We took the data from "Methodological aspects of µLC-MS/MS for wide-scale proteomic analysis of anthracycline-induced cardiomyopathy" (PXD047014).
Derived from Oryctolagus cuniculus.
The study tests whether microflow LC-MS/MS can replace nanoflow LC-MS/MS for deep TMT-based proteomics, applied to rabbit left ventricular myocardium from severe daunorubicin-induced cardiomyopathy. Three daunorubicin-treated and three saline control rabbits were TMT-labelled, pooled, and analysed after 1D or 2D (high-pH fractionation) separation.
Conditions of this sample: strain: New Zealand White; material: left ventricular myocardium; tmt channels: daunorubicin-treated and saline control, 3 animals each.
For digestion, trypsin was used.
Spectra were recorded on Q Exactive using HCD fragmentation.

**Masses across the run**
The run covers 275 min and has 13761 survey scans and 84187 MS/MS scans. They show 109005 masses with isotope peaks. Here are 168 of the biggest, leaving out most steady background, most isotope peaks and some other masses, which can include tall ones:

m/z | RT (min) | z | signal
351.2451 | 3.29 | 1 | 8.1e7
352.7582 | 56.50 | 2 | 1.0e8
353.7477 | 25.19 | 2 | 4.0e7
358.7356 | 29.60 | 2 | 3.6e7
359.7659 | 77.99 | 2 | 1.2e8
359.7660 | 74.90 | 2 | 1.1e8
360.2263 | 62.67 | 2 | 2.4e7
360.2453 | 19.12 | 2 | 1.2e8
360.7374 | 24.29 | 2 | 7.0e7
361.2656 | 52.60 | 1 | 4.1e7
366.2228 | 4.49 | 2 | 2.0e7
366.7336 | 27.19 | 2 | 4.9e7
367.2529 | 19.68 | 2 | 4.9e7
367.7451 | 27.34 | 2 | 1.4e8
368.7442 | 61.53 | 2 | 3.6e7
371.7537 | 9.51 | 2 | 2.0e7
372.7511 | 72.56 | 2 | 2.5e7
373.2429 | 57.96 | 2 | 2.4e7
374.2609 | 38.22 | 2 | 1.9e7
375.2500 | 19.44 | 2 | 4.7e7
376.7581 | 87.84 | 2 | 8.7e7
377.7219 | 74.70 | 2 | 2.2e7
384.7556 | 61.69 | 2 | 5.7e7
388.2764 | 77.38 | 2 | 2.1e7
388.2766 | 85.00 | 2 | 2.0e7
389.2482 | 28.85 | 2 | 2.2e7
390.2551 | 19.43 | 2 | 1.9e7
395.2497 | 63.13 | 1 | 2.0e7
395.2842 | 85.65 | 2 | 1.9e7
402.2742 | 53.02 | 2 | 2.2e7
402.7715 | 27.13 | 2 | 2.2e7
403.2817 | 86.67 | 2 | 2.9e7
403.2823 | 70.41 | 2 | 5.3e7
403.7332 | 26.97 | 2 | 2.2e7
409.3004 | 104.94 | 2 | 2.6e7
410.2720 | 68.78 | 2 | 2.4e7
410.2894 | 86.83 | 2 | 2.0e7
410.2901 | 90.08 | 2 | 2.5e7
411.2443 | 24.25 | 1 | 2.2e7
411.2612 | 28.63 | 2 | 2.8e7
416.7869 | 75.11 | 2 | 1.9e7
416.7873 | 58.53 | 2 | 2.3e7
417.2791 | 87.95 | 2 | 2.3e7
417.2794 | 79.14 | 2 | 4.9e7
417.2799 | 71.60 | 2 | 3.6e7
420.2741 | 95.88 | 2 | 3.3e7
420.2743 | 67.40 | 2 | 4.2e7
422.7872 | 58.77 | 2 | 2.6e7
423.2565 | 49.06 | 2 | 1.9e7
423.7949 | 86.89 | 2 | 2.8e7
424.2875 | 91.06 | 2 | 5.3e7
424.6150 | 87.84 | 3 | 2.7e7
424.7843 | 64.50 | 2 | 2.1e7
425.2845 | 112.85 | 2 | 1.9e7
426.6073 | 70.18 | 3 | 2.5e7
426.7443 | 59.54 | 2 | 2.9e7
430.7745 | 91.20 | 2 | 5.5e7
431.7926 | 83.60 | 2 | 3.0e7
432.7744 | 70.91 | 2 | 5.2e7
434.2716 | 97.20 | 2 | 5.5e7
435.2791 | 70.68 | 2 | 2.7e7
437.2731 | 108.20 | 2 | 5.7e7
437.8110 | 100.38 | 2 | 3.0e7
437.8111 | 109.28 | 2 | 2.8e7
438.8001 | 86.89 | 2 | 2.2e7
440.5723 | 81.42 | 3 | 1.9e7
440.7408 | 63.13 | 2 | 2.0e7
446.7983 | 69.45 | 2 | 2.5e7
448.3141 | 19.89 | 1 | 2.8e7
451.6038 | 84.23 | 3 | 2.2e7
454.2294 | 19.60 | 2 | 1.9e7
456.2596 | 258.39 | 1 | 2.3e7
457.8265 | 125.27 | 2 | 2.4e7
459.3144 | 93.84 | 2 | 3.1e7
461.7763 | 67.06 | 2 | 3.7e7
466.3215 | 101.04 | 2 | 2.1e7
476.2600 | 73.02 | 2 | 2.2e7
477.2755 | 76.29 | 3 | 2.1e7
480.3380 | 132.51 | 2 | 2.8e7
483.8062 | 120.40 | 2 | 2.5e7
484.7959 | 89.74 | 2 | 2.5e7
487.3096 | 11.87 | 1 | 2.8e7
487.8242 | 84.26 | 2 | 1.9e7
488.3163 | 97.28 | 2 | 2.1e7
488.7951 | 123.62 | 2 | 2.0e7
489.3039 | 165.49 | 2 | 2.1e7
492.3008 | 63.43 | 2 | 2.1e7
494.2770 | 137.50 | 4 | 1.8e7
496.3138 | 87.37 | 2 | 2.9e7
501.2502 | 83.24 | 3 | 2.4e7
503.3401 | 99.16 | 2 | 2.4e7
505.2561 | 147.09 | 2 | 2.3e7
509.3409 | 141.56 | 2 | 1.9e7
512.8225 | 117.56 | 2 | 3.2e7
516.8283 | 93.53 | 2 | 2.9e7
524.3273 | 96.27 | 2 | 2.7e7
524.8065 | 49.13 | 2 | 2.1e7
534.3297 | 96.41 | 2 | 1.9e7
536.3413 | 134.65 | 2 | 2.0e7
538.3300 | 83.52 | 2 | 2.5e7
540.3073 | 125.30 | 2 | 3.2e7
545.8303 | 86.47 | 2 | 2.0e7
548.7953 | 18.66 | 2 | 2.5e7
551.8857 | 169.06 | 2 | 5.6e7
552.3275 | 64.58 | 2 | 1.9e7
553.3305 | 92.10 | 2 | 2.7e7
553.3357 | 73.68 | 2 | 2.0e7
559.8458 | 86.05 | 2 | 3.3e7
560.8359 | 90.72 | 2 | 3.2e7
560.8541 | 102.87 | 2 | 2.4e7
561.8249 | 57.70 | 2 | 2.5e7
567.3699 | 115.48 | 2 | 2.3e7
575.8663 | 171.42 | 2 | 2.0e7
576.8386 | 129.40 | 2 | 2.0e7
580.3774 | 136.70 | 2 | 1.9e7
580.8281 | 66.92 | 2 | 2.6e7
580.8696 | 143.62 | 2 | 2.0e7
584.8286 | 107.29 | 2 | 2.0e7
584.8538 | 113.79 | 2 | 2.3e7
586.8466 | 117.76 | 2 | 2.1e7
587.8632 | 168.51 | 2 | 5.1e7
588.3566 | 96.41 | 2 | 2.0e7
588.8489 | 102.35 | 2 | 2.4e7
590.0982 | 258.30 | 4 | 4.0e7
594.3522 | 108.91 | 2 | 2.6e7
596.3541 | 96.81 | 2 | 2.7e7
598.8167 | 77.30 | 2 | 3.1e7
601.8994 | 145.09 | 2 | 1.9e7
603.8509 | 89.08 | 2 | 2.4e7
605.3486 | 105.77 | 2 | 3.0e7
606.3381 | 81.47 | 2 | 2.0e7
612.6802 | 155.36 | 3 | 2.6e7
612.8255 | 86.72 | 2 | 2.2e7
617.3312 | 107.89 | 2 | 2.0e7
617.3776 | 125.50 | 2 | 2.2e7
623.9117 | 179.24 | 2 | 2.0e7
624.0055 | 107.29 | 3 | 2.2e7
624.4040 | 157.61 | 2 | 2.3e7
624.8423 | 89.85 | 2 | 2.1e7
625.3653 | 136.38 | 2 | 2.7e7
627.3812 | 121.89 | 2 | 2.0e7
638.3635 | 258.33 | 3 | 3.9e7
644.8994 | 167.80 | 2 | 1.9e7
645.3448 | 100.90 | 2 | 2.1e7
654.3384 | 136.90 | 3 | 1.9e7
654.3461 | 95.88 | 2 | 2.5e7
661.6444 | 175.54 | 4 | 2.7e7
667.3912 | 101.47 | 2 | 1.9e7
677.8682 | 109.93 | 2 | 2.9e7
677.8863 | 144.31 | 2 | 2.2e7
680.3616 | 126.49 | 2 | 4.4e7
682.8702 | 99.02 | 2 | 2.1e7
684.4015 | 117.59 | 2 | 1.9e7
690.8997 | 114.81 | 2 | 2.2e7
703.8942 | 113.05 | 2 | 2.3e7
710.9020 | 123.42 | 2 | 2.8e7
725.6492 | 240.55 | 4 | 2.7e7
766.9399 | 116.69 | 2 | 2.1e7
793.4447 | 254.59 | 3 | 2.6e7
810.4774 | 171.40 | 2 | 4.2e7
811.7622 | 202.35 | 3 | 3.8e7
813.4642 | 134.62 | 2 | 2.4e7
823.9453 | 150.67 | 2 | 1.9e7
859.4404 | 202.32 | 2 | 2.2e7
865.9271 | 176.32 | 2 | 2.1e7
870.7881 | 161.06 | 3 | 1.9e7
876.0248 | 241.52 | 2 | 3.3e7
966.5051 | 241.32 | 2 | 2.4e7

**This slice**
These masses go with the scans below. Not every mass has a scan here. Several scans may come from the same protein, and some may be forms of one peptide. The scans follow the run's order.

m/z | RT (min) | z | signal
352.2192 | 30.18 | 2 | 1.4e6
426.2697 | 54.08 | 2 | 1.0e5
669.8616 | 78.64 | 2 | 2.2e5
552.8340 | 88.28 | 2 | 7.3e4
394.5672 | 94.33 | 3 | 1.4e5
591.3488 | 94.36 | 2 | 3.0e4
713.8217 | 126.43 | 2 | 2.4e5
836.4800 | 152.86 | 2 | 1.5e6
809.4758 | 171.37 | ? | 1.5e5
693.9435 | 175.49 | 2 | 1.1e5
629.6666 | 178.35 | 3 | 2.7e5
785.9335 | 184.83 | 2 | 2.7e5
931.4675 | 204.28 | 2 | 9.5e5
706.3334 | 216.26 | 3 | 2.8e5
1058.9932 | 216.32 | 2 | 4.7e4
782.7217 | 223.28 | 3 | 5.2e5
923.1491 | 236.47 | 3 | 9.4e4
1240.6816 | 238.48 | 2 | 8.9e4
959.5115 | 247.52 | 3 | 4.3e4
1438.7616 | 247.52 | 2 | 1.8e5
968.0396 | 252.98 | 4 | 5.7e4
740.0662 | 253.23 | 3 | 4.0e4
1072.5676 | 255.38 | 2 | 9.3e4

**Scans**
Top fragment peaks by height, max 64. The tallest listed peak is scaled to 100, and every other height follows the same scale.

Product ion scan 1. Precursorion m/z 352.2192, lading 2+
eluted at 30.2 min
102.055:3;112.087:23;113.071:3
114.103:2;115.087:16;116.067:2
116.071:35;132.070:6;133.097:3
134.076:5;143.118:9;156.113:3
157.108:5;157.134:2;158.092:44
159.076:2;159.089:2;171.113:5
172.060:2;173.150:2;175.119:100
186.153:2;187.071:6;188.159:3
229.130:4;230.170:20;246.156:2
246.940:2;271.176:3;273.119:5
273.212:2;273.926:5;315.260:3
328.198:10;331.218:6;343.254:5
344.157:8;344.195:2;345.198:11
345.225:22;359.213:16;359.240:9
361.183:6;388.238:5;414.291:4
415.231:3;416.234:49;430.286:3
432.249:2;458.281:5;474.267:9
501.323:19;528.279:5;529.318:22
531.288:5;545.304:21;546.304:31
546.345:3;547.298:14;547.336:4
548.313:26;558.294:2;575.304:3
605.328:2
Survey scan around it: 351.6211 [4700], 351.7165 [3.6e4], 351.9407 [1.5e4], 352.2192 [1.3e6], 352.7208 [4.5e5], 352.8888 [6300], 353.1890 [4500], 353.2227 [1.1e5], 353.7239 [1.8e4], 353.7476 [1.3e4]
Candidates, best first: no reliable match

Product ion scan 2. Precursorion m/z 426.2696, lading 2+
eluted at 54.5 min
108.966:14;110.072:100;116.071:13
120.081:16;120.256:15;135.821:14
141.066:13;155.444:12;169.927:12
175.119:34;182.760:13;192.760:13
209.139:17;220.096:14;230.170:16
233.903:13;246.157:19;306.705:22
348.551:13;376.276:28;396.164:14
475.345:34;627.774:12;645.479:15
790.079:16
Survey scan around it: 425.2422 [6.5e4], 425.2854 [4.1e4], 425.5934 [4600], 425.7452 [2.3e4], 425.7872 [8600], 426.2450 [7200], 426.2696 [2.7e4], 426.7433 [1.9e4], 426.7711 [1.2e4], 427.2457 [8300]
Candidates, best first: not identified

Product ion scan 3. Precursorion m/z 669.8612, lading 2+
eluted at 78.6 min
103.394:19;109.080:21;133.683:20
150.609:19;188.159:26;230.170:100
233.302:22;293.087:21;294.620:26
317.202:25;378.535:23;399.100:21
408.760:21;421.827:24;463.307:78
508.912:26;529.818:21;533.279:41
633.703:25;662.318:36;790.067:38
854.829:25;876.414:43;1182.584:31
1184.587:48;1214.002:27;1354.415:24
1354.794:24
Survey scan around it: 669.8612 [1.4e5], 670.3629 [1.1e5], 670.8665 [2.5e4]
Candidates, best first:
1. [TMT6plex]-STDEVDSK[TMT6plex] (confidence 65%)
2. anything else (confidence 35%)
Protein: Spectrin beta chain (SPTBN1, G1SN11), if the peptide is right
Fragment assignments: 230.170 whole tag; 317.202 b1; 463.307 y2; 533.279 b3; 662.318 b4; 876.414 b6

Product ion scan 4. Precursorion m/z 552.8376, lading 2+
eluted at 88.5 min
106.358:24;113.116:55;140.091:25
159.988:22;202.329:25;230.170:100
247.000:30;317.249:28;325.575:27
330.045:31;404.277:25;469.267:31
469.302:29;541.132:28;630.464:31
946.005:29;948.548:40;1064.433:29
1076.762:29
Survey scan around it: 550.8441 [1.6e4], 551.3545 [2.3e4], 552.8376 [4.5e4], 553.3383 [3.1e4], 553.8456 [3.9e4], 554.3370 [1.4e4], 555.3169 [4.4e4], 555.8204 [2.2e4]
Candidates, best first: no reliable match

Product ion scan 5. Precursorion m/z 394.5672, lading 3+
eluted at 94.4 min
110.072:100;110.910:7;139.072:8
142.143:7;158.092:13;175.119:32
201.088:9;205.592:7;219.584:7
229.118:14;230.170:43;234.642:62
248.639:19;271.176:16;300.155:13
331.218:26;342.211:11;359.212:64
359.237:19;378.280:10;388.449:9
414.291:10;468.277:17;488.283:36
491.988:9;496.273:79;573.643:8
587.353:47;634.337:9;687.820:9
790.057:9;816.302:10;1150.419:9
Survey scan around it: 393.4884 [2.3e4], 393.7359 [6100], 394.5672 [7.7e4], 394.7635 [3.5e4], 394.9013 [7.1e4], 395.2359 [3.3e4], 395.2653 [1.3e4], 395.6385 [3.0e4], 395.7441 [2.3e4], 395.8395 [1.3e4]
Candidates, best first:
1. [TMT6plex]-EHVVEALR (confidence 99%)
Protein: Large ribosomal subunit protein uL16 (RPL10, B7NZQ2)
Fragment assignments: 110.072 immonium H; 158.092 y1-NH3; 175.119 y1; 201.088 internal-EA; 229.118 internal-VE; 230.170 whole tag; 248.639 b2(2+); 271.176 y2-NH3; 300.155 internal-VEA; 331.218 a1; 342.211 y3-NH3; 359.212 b1; 359.237 y3; 468.277 a2; 488.283 y4; 496.273 b2; 587.353 y5

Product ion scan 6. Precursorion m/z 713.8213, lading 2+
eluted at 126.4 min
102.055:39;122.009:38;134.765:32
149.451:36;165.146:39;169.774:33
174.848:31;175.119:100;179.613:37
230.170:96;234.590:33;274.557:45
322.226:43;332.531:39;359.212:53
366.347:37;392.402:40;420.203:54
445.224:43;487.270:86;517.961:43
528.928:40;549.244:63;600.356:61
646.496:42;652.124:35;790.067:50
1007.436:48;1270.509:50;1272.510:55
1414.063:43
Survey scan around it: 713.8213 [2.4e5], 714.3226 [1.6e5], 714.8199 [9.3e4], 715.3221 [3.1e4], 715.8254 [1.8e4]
Candidates, best first:
1. [TMT6plex]-EGALC[Methylthio]EENMR (confidence 99%)
Protein: Elongation factor 2 (EEF2, P55823)
Fragment assignments: 102.055 immonium E; 175.119 y1; 230.170 whole tag; 359.212 b1; 420.203 y3; 487.270 b3; 549.244 y4; 600.356 b4; 1007.436 b7

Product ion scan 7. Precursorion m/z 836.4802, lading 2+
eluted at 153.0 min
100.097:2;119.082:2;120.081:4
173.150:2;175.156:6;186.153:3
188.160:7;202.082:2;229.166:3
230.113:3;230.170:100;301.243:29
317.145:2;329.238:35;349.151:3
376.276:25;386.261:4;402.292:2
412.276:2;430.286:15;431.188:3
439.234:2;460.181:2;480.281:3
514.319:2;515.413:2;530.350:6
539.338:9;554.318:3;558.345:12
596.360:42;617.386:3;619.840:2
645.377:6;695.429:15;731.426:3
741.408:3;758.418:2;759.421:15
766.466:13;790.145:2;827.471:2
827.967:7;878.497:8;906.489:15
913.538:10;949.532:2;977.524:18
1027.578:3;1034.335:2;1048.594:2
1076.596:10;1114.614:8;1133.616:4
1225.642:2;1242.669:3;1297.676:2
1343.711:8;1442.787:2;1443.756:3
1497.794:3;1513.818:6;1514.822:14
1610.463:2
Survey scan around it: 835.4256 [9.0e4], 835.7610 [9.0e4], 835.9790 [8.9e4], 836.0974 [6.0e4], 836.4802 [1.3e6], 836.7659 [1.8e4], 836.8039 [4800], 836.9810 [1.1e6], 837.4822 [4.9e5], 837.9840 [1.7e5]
Candidates, best first:
1. [TMT6plex]-VTQSNFAVGYK[TMT6plex] (confidence 99%)
Protein: Non-selective voltage-gated ion channel VDAC1 (VDAC1, Q9TT15)
Fragment assignments: 120.081 immonium F; 202.082 internal-SN; 230.113 internal-TQ; 230.170 whole tag; 301.243 a1; 317.145 internal-TQS; 329.238 b1; 349.151 internal-SNF; 376.276 y1; 402.292 a2; 412.276 b2-H2O; 430.286 b2; 431.188 internal-TQSN; 530.350 a3; 539.338 y2; 558.345 b3; 596.360 y3; 617.386 a4; 645.377 b4; 695.429 y4; 731.426 a5; 741.408 b5-H2O; 759.421 b5; 766.466 y5; 827.471 parent-H2O(2+); 827.967 parent-NH3(2+); 878.497 a6; 906.489 b6; 913.538 y6; 949.532 a7; 977.524 b7; 1027.578 y7; 1048.594 a8; 1076.596 b8; 1114.614 y8; 1133.616 b9; 1225.642 y9-NH3; 1242.669 y9; 1343.711 y10

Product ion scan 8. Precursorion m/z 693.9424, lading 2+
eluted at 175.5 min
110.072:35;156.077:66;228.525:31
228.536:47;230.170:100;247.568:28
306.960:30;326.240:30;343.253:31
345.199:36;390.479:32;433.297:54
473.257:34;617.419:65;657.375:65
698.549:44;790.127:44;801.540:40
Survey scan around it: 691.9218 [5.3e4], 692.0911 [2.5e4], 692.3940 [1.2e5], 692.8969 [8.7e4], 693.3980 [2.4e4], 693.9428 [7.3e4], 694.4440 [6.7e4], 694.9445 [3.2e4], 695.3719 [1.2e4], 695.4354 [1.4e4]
Candidates, best first:
1. [TMT6plex]-DQLALAIGK[TMT6plex] (confidence 99%)
Protein: Elongation factor Ts, mitochondrial (TSFM, A0A5F9D5I7)
Fragment assignments: 230.170 whole tag; 345.199 b1; 433.297 y2; 473.257 b2; 617.419 y4; 657.375 b4; 801.540 y6

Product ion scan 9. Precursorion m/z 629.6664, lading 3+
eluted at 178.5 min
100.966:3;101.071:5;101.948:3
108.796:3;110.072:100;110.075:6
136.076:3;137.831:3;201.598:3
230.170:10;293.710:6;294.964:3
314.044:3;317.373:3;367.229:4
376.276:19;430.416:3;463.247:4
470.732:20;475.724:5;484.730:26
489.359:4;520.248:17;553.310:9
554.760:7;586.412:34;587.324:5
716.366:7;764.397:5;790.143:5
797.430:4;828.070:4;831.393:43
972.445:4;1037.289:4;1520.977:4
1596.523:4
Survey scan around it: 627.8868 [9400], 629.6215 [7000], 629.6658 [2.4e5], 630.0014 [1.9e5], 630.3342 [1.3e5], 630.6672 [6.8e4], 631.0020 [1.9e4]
Candidates, best first:
1. [TMT6plex]-DLEEDHAC[Methylthio]IPIK[TMT6plex] (confidence 99%)
Protein: Elongation factor 2 (EEF2, P55823)
Fragment assignments: 110.072 immonium H; 230.170 whole tag; 293.710 y3(2+); 376.276 y1; 475.724 b6-H2O(2+); 484.730 b6(2+); 489.359 y2; 520.248 b7(2+); 586.412 y3; 587.324 b3; 716.366 b4; 831.393 b5

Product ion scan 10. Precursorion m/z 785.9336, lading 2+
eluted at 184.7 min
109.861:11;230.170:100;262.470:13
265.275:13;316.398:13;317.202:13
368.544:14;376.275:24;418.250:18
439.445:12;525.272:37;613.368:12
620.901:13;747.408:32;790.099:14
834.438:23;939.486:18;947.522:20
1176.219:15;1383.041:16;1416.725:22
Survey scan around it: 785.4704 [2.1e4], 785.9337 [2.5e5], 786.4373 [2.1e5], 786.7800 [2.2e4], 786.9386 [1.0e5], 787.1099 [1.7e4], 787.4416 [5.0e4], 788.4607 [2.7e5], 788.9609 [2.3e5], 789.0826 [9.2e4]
Candidates, best first:
1. [TMT6plex]-STLTDSLVC[Methylthio]K[TMT6plex] (confidence 99%)
Protein: Elongation factor 2 (EEF2, P55823)
Fragment assignments: 230.170 whole tag; 317.202 b1; 376.275 y1; 418.250 b2; 525.272 y2; 747.408 b5; 834.438 b6; 939.486 y6; 947.522 b7

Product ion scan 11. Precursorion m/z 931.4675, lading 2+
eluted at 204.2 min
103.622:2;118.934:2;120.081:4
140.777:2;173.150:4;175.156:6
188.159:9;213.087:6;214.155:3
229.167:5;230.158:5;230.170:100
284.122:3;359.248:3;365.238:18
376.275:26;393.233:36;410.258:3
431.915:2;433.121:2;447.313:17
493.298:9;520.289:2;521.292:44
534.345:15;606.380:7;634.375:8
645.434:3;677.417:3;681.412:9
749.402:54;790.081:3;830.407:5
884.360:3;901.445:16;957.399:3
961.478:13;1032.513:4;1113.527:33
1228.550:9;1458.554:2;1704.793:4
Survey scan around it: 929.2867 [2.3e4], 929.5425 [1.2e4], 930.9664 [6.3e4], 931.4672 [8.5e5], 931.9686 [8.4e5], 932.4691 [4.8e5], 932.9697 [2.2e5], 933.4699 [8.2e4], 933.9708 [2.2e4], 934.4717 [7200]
Candidates, best first:
1. [TMT6plex]-YQIDPDAC[Methylthio]FSAK[TMT6plex] (confidence 99%)
Protein: Non-selective voltage-gated ion channel VDAC1 (VDAC1, Q9TT15)
Fragment assignments: 120.081 immonium F; 213.087 internal-DP; 230.170 whole tag; 284.122 internal-PDA; 359.248 y1-NH3; 365.238 a1; 376.275 y1; 393.233 b1; 433.121 internal-PDAC[Methylthio]; 447.313 y2; 493.298 a2; 521.292 b2; 534.345 y3; 606.380 a3; 634.375 b3; 681.412 y4; 749.402 b4; 830.407 y5; 901.445 y6; 961.478 b6; 1032.513 b7; 1113.527 y8; 1228.550 y9

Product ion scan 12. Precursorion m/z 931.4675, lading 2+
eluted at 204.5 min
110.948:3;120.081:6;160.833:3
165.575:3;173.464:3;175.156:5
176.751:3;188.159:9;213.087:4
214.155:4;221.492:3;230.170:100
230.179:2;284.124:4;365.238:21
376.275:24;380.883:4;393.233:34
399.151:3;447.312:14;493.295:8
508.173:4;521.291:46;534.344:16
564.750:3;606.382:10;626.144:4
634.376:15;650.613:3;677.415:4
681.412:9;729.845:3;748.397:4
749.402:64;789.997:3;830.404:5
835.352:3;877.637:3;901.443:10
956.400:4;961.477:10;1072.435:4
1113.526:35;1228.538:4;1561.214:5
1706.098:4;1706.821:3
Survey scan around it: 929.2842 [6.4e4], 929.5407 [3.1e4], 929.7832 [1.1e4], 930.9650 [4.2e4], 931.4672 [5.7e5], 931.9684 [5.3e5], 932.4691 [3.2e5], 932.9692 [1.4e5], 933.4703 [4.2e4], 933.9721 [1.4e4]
Same precursor as scan 11 and at about the same time. The peaks in common include scan 11's b6, y1, y2, y3, y4, y5, y6 and y8.
Candidates, best first:
1. [TMT6plex]-YQIDPDAC[Methylthio]FSAK[TMT6plex] (confidence 99%)
Protein: Non-selective voltage-gated ion channel VDAC1 (VDAC1, Q9TT15)
Fragment assignments: 120.081 immonium F; 213.087 internal-DP; 230.170 whole tag; 284.124 internal-PDA; 365.238 a1; 376.275 y1; 393.233 b1; 399.151 internal-DPDA; 447.312 y2; 493.295 a2; 521.291 b2; 534.344 y3; 606.382 a3; 634.376 b3; 681.412 y4; 749.402 b4; 830.404 y5; 901.443 y6; 961.477 b6; 1113.526 y8

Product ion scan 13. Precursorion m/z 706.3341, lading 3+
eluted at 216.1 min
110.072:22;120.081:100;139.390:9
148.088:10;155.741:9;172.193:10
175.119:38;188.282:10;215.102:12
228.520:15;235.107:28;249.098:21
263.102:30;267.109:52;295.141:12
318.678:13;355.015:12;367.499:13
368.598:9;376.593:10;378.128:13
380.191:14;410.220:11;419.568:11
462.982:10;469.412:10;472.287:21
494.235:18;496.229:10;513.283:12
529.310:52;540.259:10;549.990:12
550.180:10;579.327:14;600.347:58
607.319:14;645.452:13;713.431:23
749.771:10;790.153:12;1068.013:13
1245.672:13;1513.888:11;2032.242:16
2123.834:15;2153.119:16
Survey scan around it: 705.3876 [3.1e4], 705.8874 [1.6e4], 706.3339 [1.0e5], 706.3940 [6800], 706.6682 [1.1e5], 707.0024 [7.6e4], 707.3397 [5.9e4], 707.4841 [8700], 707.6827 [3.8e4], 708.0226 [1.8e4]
Candidates, best first:
1. EHINLGC[Methylthio]DVDFDIAGPSIR (confidence 99%)
Protein: Non-selective voltage-gated ion channel VDAC1 (VDAC1, Q9TT15)
Fragment assignments: 110.072 immonium H; 120.081 immonium F; 175.119 y1; 215.102 internal-DV; 235.107 internal-DF-CO; 249.098 b2-H2O; 263.102 internal-DF; 267.109 b2; 378.128 internal-DFD; 380.191 b3; 472.287 y4; 494.235 b4; 529.310 y5; 579.327 a5; 600.347 y6; 607.319 b5; 713.431 y7

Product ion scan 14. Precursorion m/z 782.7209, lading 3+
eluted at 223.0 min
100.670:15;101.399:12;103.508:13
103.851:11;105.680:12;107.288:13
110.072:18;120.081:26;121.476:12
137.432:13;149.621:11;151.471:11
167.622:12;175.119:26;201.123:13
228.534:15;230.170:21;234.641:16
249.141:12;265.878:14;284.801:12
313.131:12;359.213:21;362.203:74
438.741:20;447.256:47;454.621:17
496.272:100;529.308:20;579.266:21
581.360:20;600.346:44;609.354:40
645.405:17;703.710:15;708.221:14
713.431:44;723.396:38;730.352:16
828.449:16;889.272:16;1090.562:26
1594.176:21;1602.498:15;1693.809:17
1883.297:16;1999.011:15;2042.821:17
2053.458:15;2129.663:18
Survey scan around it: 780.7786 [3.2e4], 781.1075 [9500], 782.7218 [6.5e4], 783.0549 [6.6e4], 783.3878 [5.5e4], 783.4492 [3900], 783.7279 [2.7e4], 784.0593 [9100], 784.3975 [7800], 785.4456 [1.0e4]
Relative to scan 13, the neutral mass is about 229.16 Da heavier. Shared peaks include scan 13's y1, y5, y6 and y7. Shifted by that mass: that scan's b2 to 496.272, b3 to 609.354, b4 to 723.396.
Candidates, best first:
1. [TMT6plex]-EHINLGC[Methylthio]DVDFDIAGPSIR (confidence 99%)
Protein: Non-selective voltage-gated ion channel VDAC1 (VDAC1, Q9TT15)
Fragment assignments: 110.072 immonium H; 120.081 immonium F; 175.119 y1; 201.123 internal-SI; 230.170 whole tag; 359.213 b1; 362.203 b4(2+); 438.741 b6-NH3(2+); 447.256 b6(2+); 496.272 b2; 529.308 y5; 579.266 b8(2+); 581.360 a3; 600.346 y6; 609.354 b3; 713.431 y7; 723.396 b4; 828.449 y8; 1090.562 y10

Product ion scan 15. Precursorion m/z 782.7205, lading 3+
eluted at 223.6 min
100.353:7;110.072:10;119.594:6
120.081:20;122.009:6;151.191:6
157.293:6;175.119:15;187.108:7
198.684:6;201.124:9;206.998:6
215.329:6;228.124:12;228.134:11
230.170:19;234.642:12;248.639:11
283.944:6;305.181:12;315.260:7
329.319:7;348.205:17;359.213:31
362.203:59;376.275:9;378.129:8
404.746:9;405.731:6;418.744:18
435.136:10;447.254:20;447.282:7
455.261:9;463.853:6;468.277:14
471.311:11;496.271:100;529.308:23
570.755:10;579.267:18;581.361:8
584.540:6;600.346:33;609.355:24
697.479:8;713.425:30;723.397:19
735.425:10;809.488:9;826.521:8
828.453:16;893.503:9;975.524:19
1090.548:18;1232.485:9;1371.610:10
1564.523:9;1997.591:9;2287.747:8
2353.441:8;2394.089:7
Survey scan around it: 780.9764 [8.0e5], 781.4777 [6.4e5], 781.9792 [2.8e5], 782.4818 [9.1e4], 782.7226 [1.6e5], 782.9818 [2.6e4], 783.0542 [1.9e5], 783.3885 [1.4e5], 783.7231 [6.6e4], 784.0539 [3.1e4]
Same precursor as scan 14. Shared peaks include scan 14's b6(2+), b8(2+), y1, y5, y6, y7, y8 and y10.
Candidates, best first:
1. [TMT6plex]-EHINLGC[Methylthio]DVDFDIAGPSIR (confidence 99%)
Protein: Non-selective voltage-gated ion channel VDAC1 (VDAC1, Q9TT15)
Fragment assignments: 110.072 immonium H; 120.081 immonium F; 175.119 y1; 201.124 internal-SI; 228.134 y4-NH3(2+); 230.170 whole tag; 248.639 b2(2+); 305.181 b3(2+); 359.213 b1; 362.203 b4(2+); 378.129 internal-DFD; 405.731 y8-H2O(2+); 418.744 b5(2+); 435.136 internal-LGC[Methylthio]D; 447.254 b6(2+); 455.261 y4-NH3; 468.277 a2; 496.271 b2; 529.308 y5; 570.755 b8-NH3(2+); 579.267 b8(2+); 581.361 a3; 600.346 y6; 609.355 b3; 713.425 y7; 723.397 b4; 828.453 y8; 893.503 b6; 975.524 y9; 1090.548 y10; 1371.610 b10

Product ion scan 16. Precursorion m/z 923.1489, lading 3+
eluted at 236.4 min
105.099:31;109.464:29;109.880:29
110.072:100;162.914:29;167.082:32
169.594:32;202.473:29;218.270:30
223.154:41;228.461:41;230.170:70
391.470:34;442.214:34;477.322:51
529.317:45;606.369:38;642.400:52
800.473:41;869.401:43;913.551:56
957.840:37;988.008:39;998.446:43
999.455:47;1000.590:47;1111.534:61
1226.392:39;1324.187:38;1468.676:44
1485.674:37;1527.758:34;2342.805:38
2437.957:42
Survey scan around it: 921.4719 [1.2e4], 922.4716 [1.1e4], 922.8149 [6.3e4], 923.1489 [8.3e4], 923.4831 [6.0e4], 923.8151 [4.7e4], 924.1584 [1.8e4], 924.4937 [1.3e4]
Candidates, best first:
1. [TMT6plex]-DALLSALSIQNYHLEC[Methylthio]NETK[TMT6plex] picked at isotope +1 (confidence 98%)
Protein: Spectrin beta chain (SPTBN1, G1SN11)
Fragment assignments: 110.072 immonium H; 230.170 whole tag; 477.322 y2; 529.317 b3; 606.369 y3; 642.400 b4; 800.473 b6; 869.401 y5; 913.551 b7; 998.446 y6; 999.455 y6 isotope; 1000.590 b8; 1111.534 y7

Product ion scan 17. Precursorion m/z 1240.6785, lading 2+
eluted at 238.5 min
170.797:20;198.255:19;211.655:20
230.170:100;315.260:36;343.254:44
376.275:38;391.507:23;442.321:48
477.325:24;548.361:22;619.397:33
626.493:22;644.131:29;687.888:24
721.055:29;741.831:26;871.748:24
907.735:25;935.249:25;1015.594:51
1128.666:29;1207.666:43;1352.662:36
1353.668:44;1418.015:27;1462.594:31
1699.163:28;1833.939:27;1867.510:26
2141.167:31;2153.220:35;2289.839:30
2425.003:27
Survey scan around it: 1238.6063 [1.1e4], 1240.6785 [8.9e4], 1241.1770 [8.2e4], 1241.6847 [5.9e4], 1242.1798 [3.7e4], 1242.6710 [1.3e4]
Candidates, best first:
1. [TMT6plex]-LVSQDNFGFDLPAVEAATK[TMT6plex] (confidence 90%)
Protein: Spectrin beta chain (SPTBN1, G1SN11)
Fragment assignments: 230.170 whole tag; 315.260 a1; 343.254 b1; 376.275 y1; 442.321 b2; 477.325 y2; 548.361 y3; 619.397 y4; 1015.594 y8; 1128.666 y9; 1352.662 b10; 1353.668 b10 isotope

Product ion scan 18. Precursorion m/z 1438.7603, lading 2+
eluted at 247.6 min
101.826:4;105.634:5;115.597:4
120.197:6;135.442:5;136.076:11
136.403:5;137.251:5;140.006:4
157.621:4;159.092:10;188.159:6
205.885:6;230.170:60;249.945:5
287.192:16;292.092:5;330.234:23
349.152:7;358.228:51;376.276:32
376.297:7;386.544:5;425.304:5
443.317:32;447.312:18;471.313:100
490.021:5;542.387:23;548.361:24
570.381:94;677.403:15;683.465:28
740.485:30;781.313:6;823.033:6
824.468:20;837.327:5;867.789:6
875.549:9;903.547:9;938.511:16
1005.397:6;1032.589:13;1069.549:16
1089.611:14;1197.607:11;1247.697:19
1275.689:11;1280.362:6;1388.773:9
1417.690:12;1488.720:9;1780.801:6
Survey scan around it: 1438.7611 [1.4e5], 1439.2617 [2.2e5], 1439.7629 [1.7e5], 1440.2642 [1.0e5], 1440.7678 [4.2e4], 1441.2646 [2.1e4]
Candidates, best first:
1. [TMT6plex]-GALVLGYEGWLAGYQMNFETAK[TMT6plex] (confidence 99%)
Protein: Non-selective voltage-gated ion channel VDAC1 (VDAC1, Q9TT15)
Fragment assignments: 136.076 immonium Y; 159.092 immonium W; 230.170 whole tag; 287.192 b1; 330.234 a2; 349.152 internal-GYQ; 358.228 b2; 376.276 y1; 443.317 a3; 447.312 y2; 471.313 b3; 542.387 a4; 548.361 y3; 570.381 b4; 677.403 y4; 683.465 b5; 740.485 b6; 824.468 y5; 875.549 a7; 903.547 b7; 938.511 y6; 1032.589 b8; 1069.549 y7; 1089.611 b9; 1197.607 y8; 1247.697 a10; 1275.689 b10; 1388.773 b11; 1417.690 y10; 1488.720 y11

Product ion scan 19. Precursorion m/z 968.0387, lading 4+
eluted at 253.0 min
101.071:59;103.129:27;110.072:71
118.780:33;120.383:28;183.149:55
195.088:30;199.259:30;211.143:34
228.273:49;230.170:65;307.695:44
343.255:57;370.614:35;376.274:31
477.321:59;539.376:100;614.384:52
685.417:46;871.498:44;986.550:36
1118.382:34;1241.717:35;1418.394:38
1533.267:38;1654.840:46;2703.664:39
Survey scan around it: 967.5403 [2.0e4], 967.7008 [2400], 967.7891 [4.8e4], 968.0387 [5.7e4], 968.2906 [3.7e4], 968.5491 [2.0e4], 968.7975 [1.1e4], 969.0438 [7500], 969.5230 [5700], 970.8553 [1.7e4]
Candidates, best first:
1. [TMT6plex]-LPVPPLQQSLGHYLQALQPIVSEEEWAHTK[TMT6plex] picked at isotope +2 (confidence 90%)
Protein: Choline/carnitine acyltransferase domain-containing protein (A0A5F9DQ04)
Fragment assignments: 101.071 immonium Q; 110.072 immonium H; 183.149 internal-PL-CO; 195.088 internal-GH; 211.143 internal-PL; 230.170 whole tag; 307.695 y3(2+); 343.255 b1; 376.274 y1; 477.321 y2; 539.376 b3; 614.384 y3; 685.417 y4; 871.498 y5; 986.550 b16(2+); 1654.840 y12

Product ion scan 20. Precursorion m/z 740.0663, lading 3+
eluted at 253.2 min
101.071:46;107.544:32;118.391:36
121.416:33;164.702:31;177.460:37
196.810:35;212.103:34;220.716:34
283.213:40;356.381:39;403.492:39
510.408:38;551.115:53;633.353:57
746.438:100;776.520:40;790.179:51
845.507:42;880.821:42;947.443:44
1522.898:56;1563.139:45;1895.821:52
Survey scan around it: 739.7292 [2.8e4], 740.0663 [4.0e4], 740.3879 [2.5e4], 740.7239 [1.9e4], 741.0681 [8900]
Candidates, best first:
1. [TMT6plex]-FQQLVQQVALGAMLHC[Methylthio]R picked at isotope +1 (confidence 50%)
2. anything else (confidence 50%)
Protein: Elongation factor Ts, mitochondrial (TSFM, A0A5F9D5I7), if the peptide is right
Fragment assignments: 101.071 immonium Q; 633.353 b3; 746.438 b4; 845.507 b5

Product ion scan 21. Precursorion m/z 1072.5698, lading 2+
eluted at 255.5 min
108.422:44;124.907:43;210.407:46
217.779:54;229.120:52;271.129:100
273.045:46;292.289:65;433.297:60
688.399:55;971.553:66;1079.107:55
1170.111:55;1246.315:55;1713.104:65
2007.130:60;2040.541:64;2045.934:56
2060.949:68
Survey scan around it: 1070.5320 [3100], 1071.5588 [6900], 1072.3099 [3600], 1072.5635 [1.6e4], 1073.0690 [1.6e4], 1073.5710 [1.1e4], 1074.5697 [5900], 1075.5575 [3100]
Candidates, best first: unidentified

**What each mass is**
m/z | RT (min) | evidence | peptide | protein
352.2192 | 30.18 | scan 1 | unknown | -
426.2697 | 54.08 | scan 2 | unknown | -
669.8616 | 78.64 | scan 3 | [TMT6plex]-STDEVDSK[TMT6plex] (uncertain) | SPTBN1, if the peptide is right
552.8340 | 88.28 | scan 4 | unknown | -
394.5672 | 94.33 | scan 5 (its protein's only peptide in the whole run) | [TMT6plex]-EHVVEALR | RPL10 (rests on one peptide)
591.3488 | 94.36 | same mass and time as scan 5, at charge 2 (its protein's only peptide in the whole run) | [TMT6plex]-EHVVEALR | RPL10 (rests on one peptide)
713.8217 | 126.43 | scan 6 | [TMT6plex]-EGALC[Methylthio]EENMR | EEF2
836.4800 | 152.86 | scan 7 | [TMT6plex]-VTQSNFAVGYK[TMT6plex] | VDAC1
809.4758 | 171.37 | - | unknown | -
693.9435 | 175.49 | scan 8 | [TMT6plex]-DQLALAIGK[TMT6plex] | TSFM
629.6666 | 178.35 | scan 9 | [TMT6plex]-DLEEDHAC[Methylthio]IPIK[TMT6plex] | EEF2
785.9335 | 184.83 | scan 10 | [TMT6plex]-STLTDSLVC[Methylthio]K[TMT6plex] | EEF2
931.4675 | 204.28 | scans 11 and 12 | [TMT6plex]-YQIDPDAC[Methylthio]FSAK[TMT6plex] | VDAC1
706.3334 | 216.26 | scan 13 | EHINLGC[Methylthio]DVDFDIAGPSIR | VDAC1
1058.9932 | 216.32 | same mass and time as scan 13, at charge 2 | EHINLGC[Methylthio]DVDFDIAGPSIR | VDAC1
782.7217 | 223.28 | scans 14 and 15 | [TMT6plex]-EHINLGC[Methylthio]DVDFDIAGPSIR | VDAC1
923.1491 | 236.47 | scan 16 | [TMT6plex]-DALLSALSIQNYHLEC[Methylthio]NETK[TMT6plex] picked at isotope +1 | SPTBN1
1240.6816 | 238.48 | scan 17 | [TMT6plex]-LVSQDNFGFDLPAVEAATK[TMT6plex] | SPTBN1
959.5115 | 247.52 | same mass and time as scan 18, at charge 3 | [TMT6plex]-GALVLGYEGWLAGYQMNFETAK[TMT6plex] | VDAC1
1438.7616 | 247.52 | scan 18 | [TMT6plex]-GALVLGYEGWLAGYQMNFETAK[TMT6plex] | VDAC1
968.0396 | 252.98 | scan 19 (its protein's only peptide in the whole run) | [TMT6plex]-LPVPPLQQSLGHYLQALQPIVSEEEWAHTK[TMT6plex] picked at isotope +2 | Choline/carnitine acyltransferase domain-containing protein (A0A5F9DQ04) (rests on one peptide)
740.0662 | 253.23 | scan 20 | [TMT6plex]-FQQLVQQVALGAMLHC[Methylthio]R picked at isotope +1 (uncertain) | TSFM, if the peptide is right
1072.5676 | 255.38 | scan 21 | unknown | -

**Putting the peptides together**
- Scans 6, 9 and 10: 3 peptides of Elongation factor 2 (EEF2, P55823). These scans cover residues 33-42, 560-571 and 689-698 of its 857 residues.
- Scans 7, 11, 12, 13, 14, 15 and 18: 4 peptides of Non-selective voltage-gated ion channel VDAC1 (VDAC1, Q9TT15). These scans cover residues 121-161, 164-174 and 225-236 of its 283 residues.
- Scans 16 and 17: 2 peptides of Spectrin beta chain (SPTBN1, G1SN11). These scans cover residues 444-462 and 949-968 of its 2156 residues. Scan 3 may belong here too.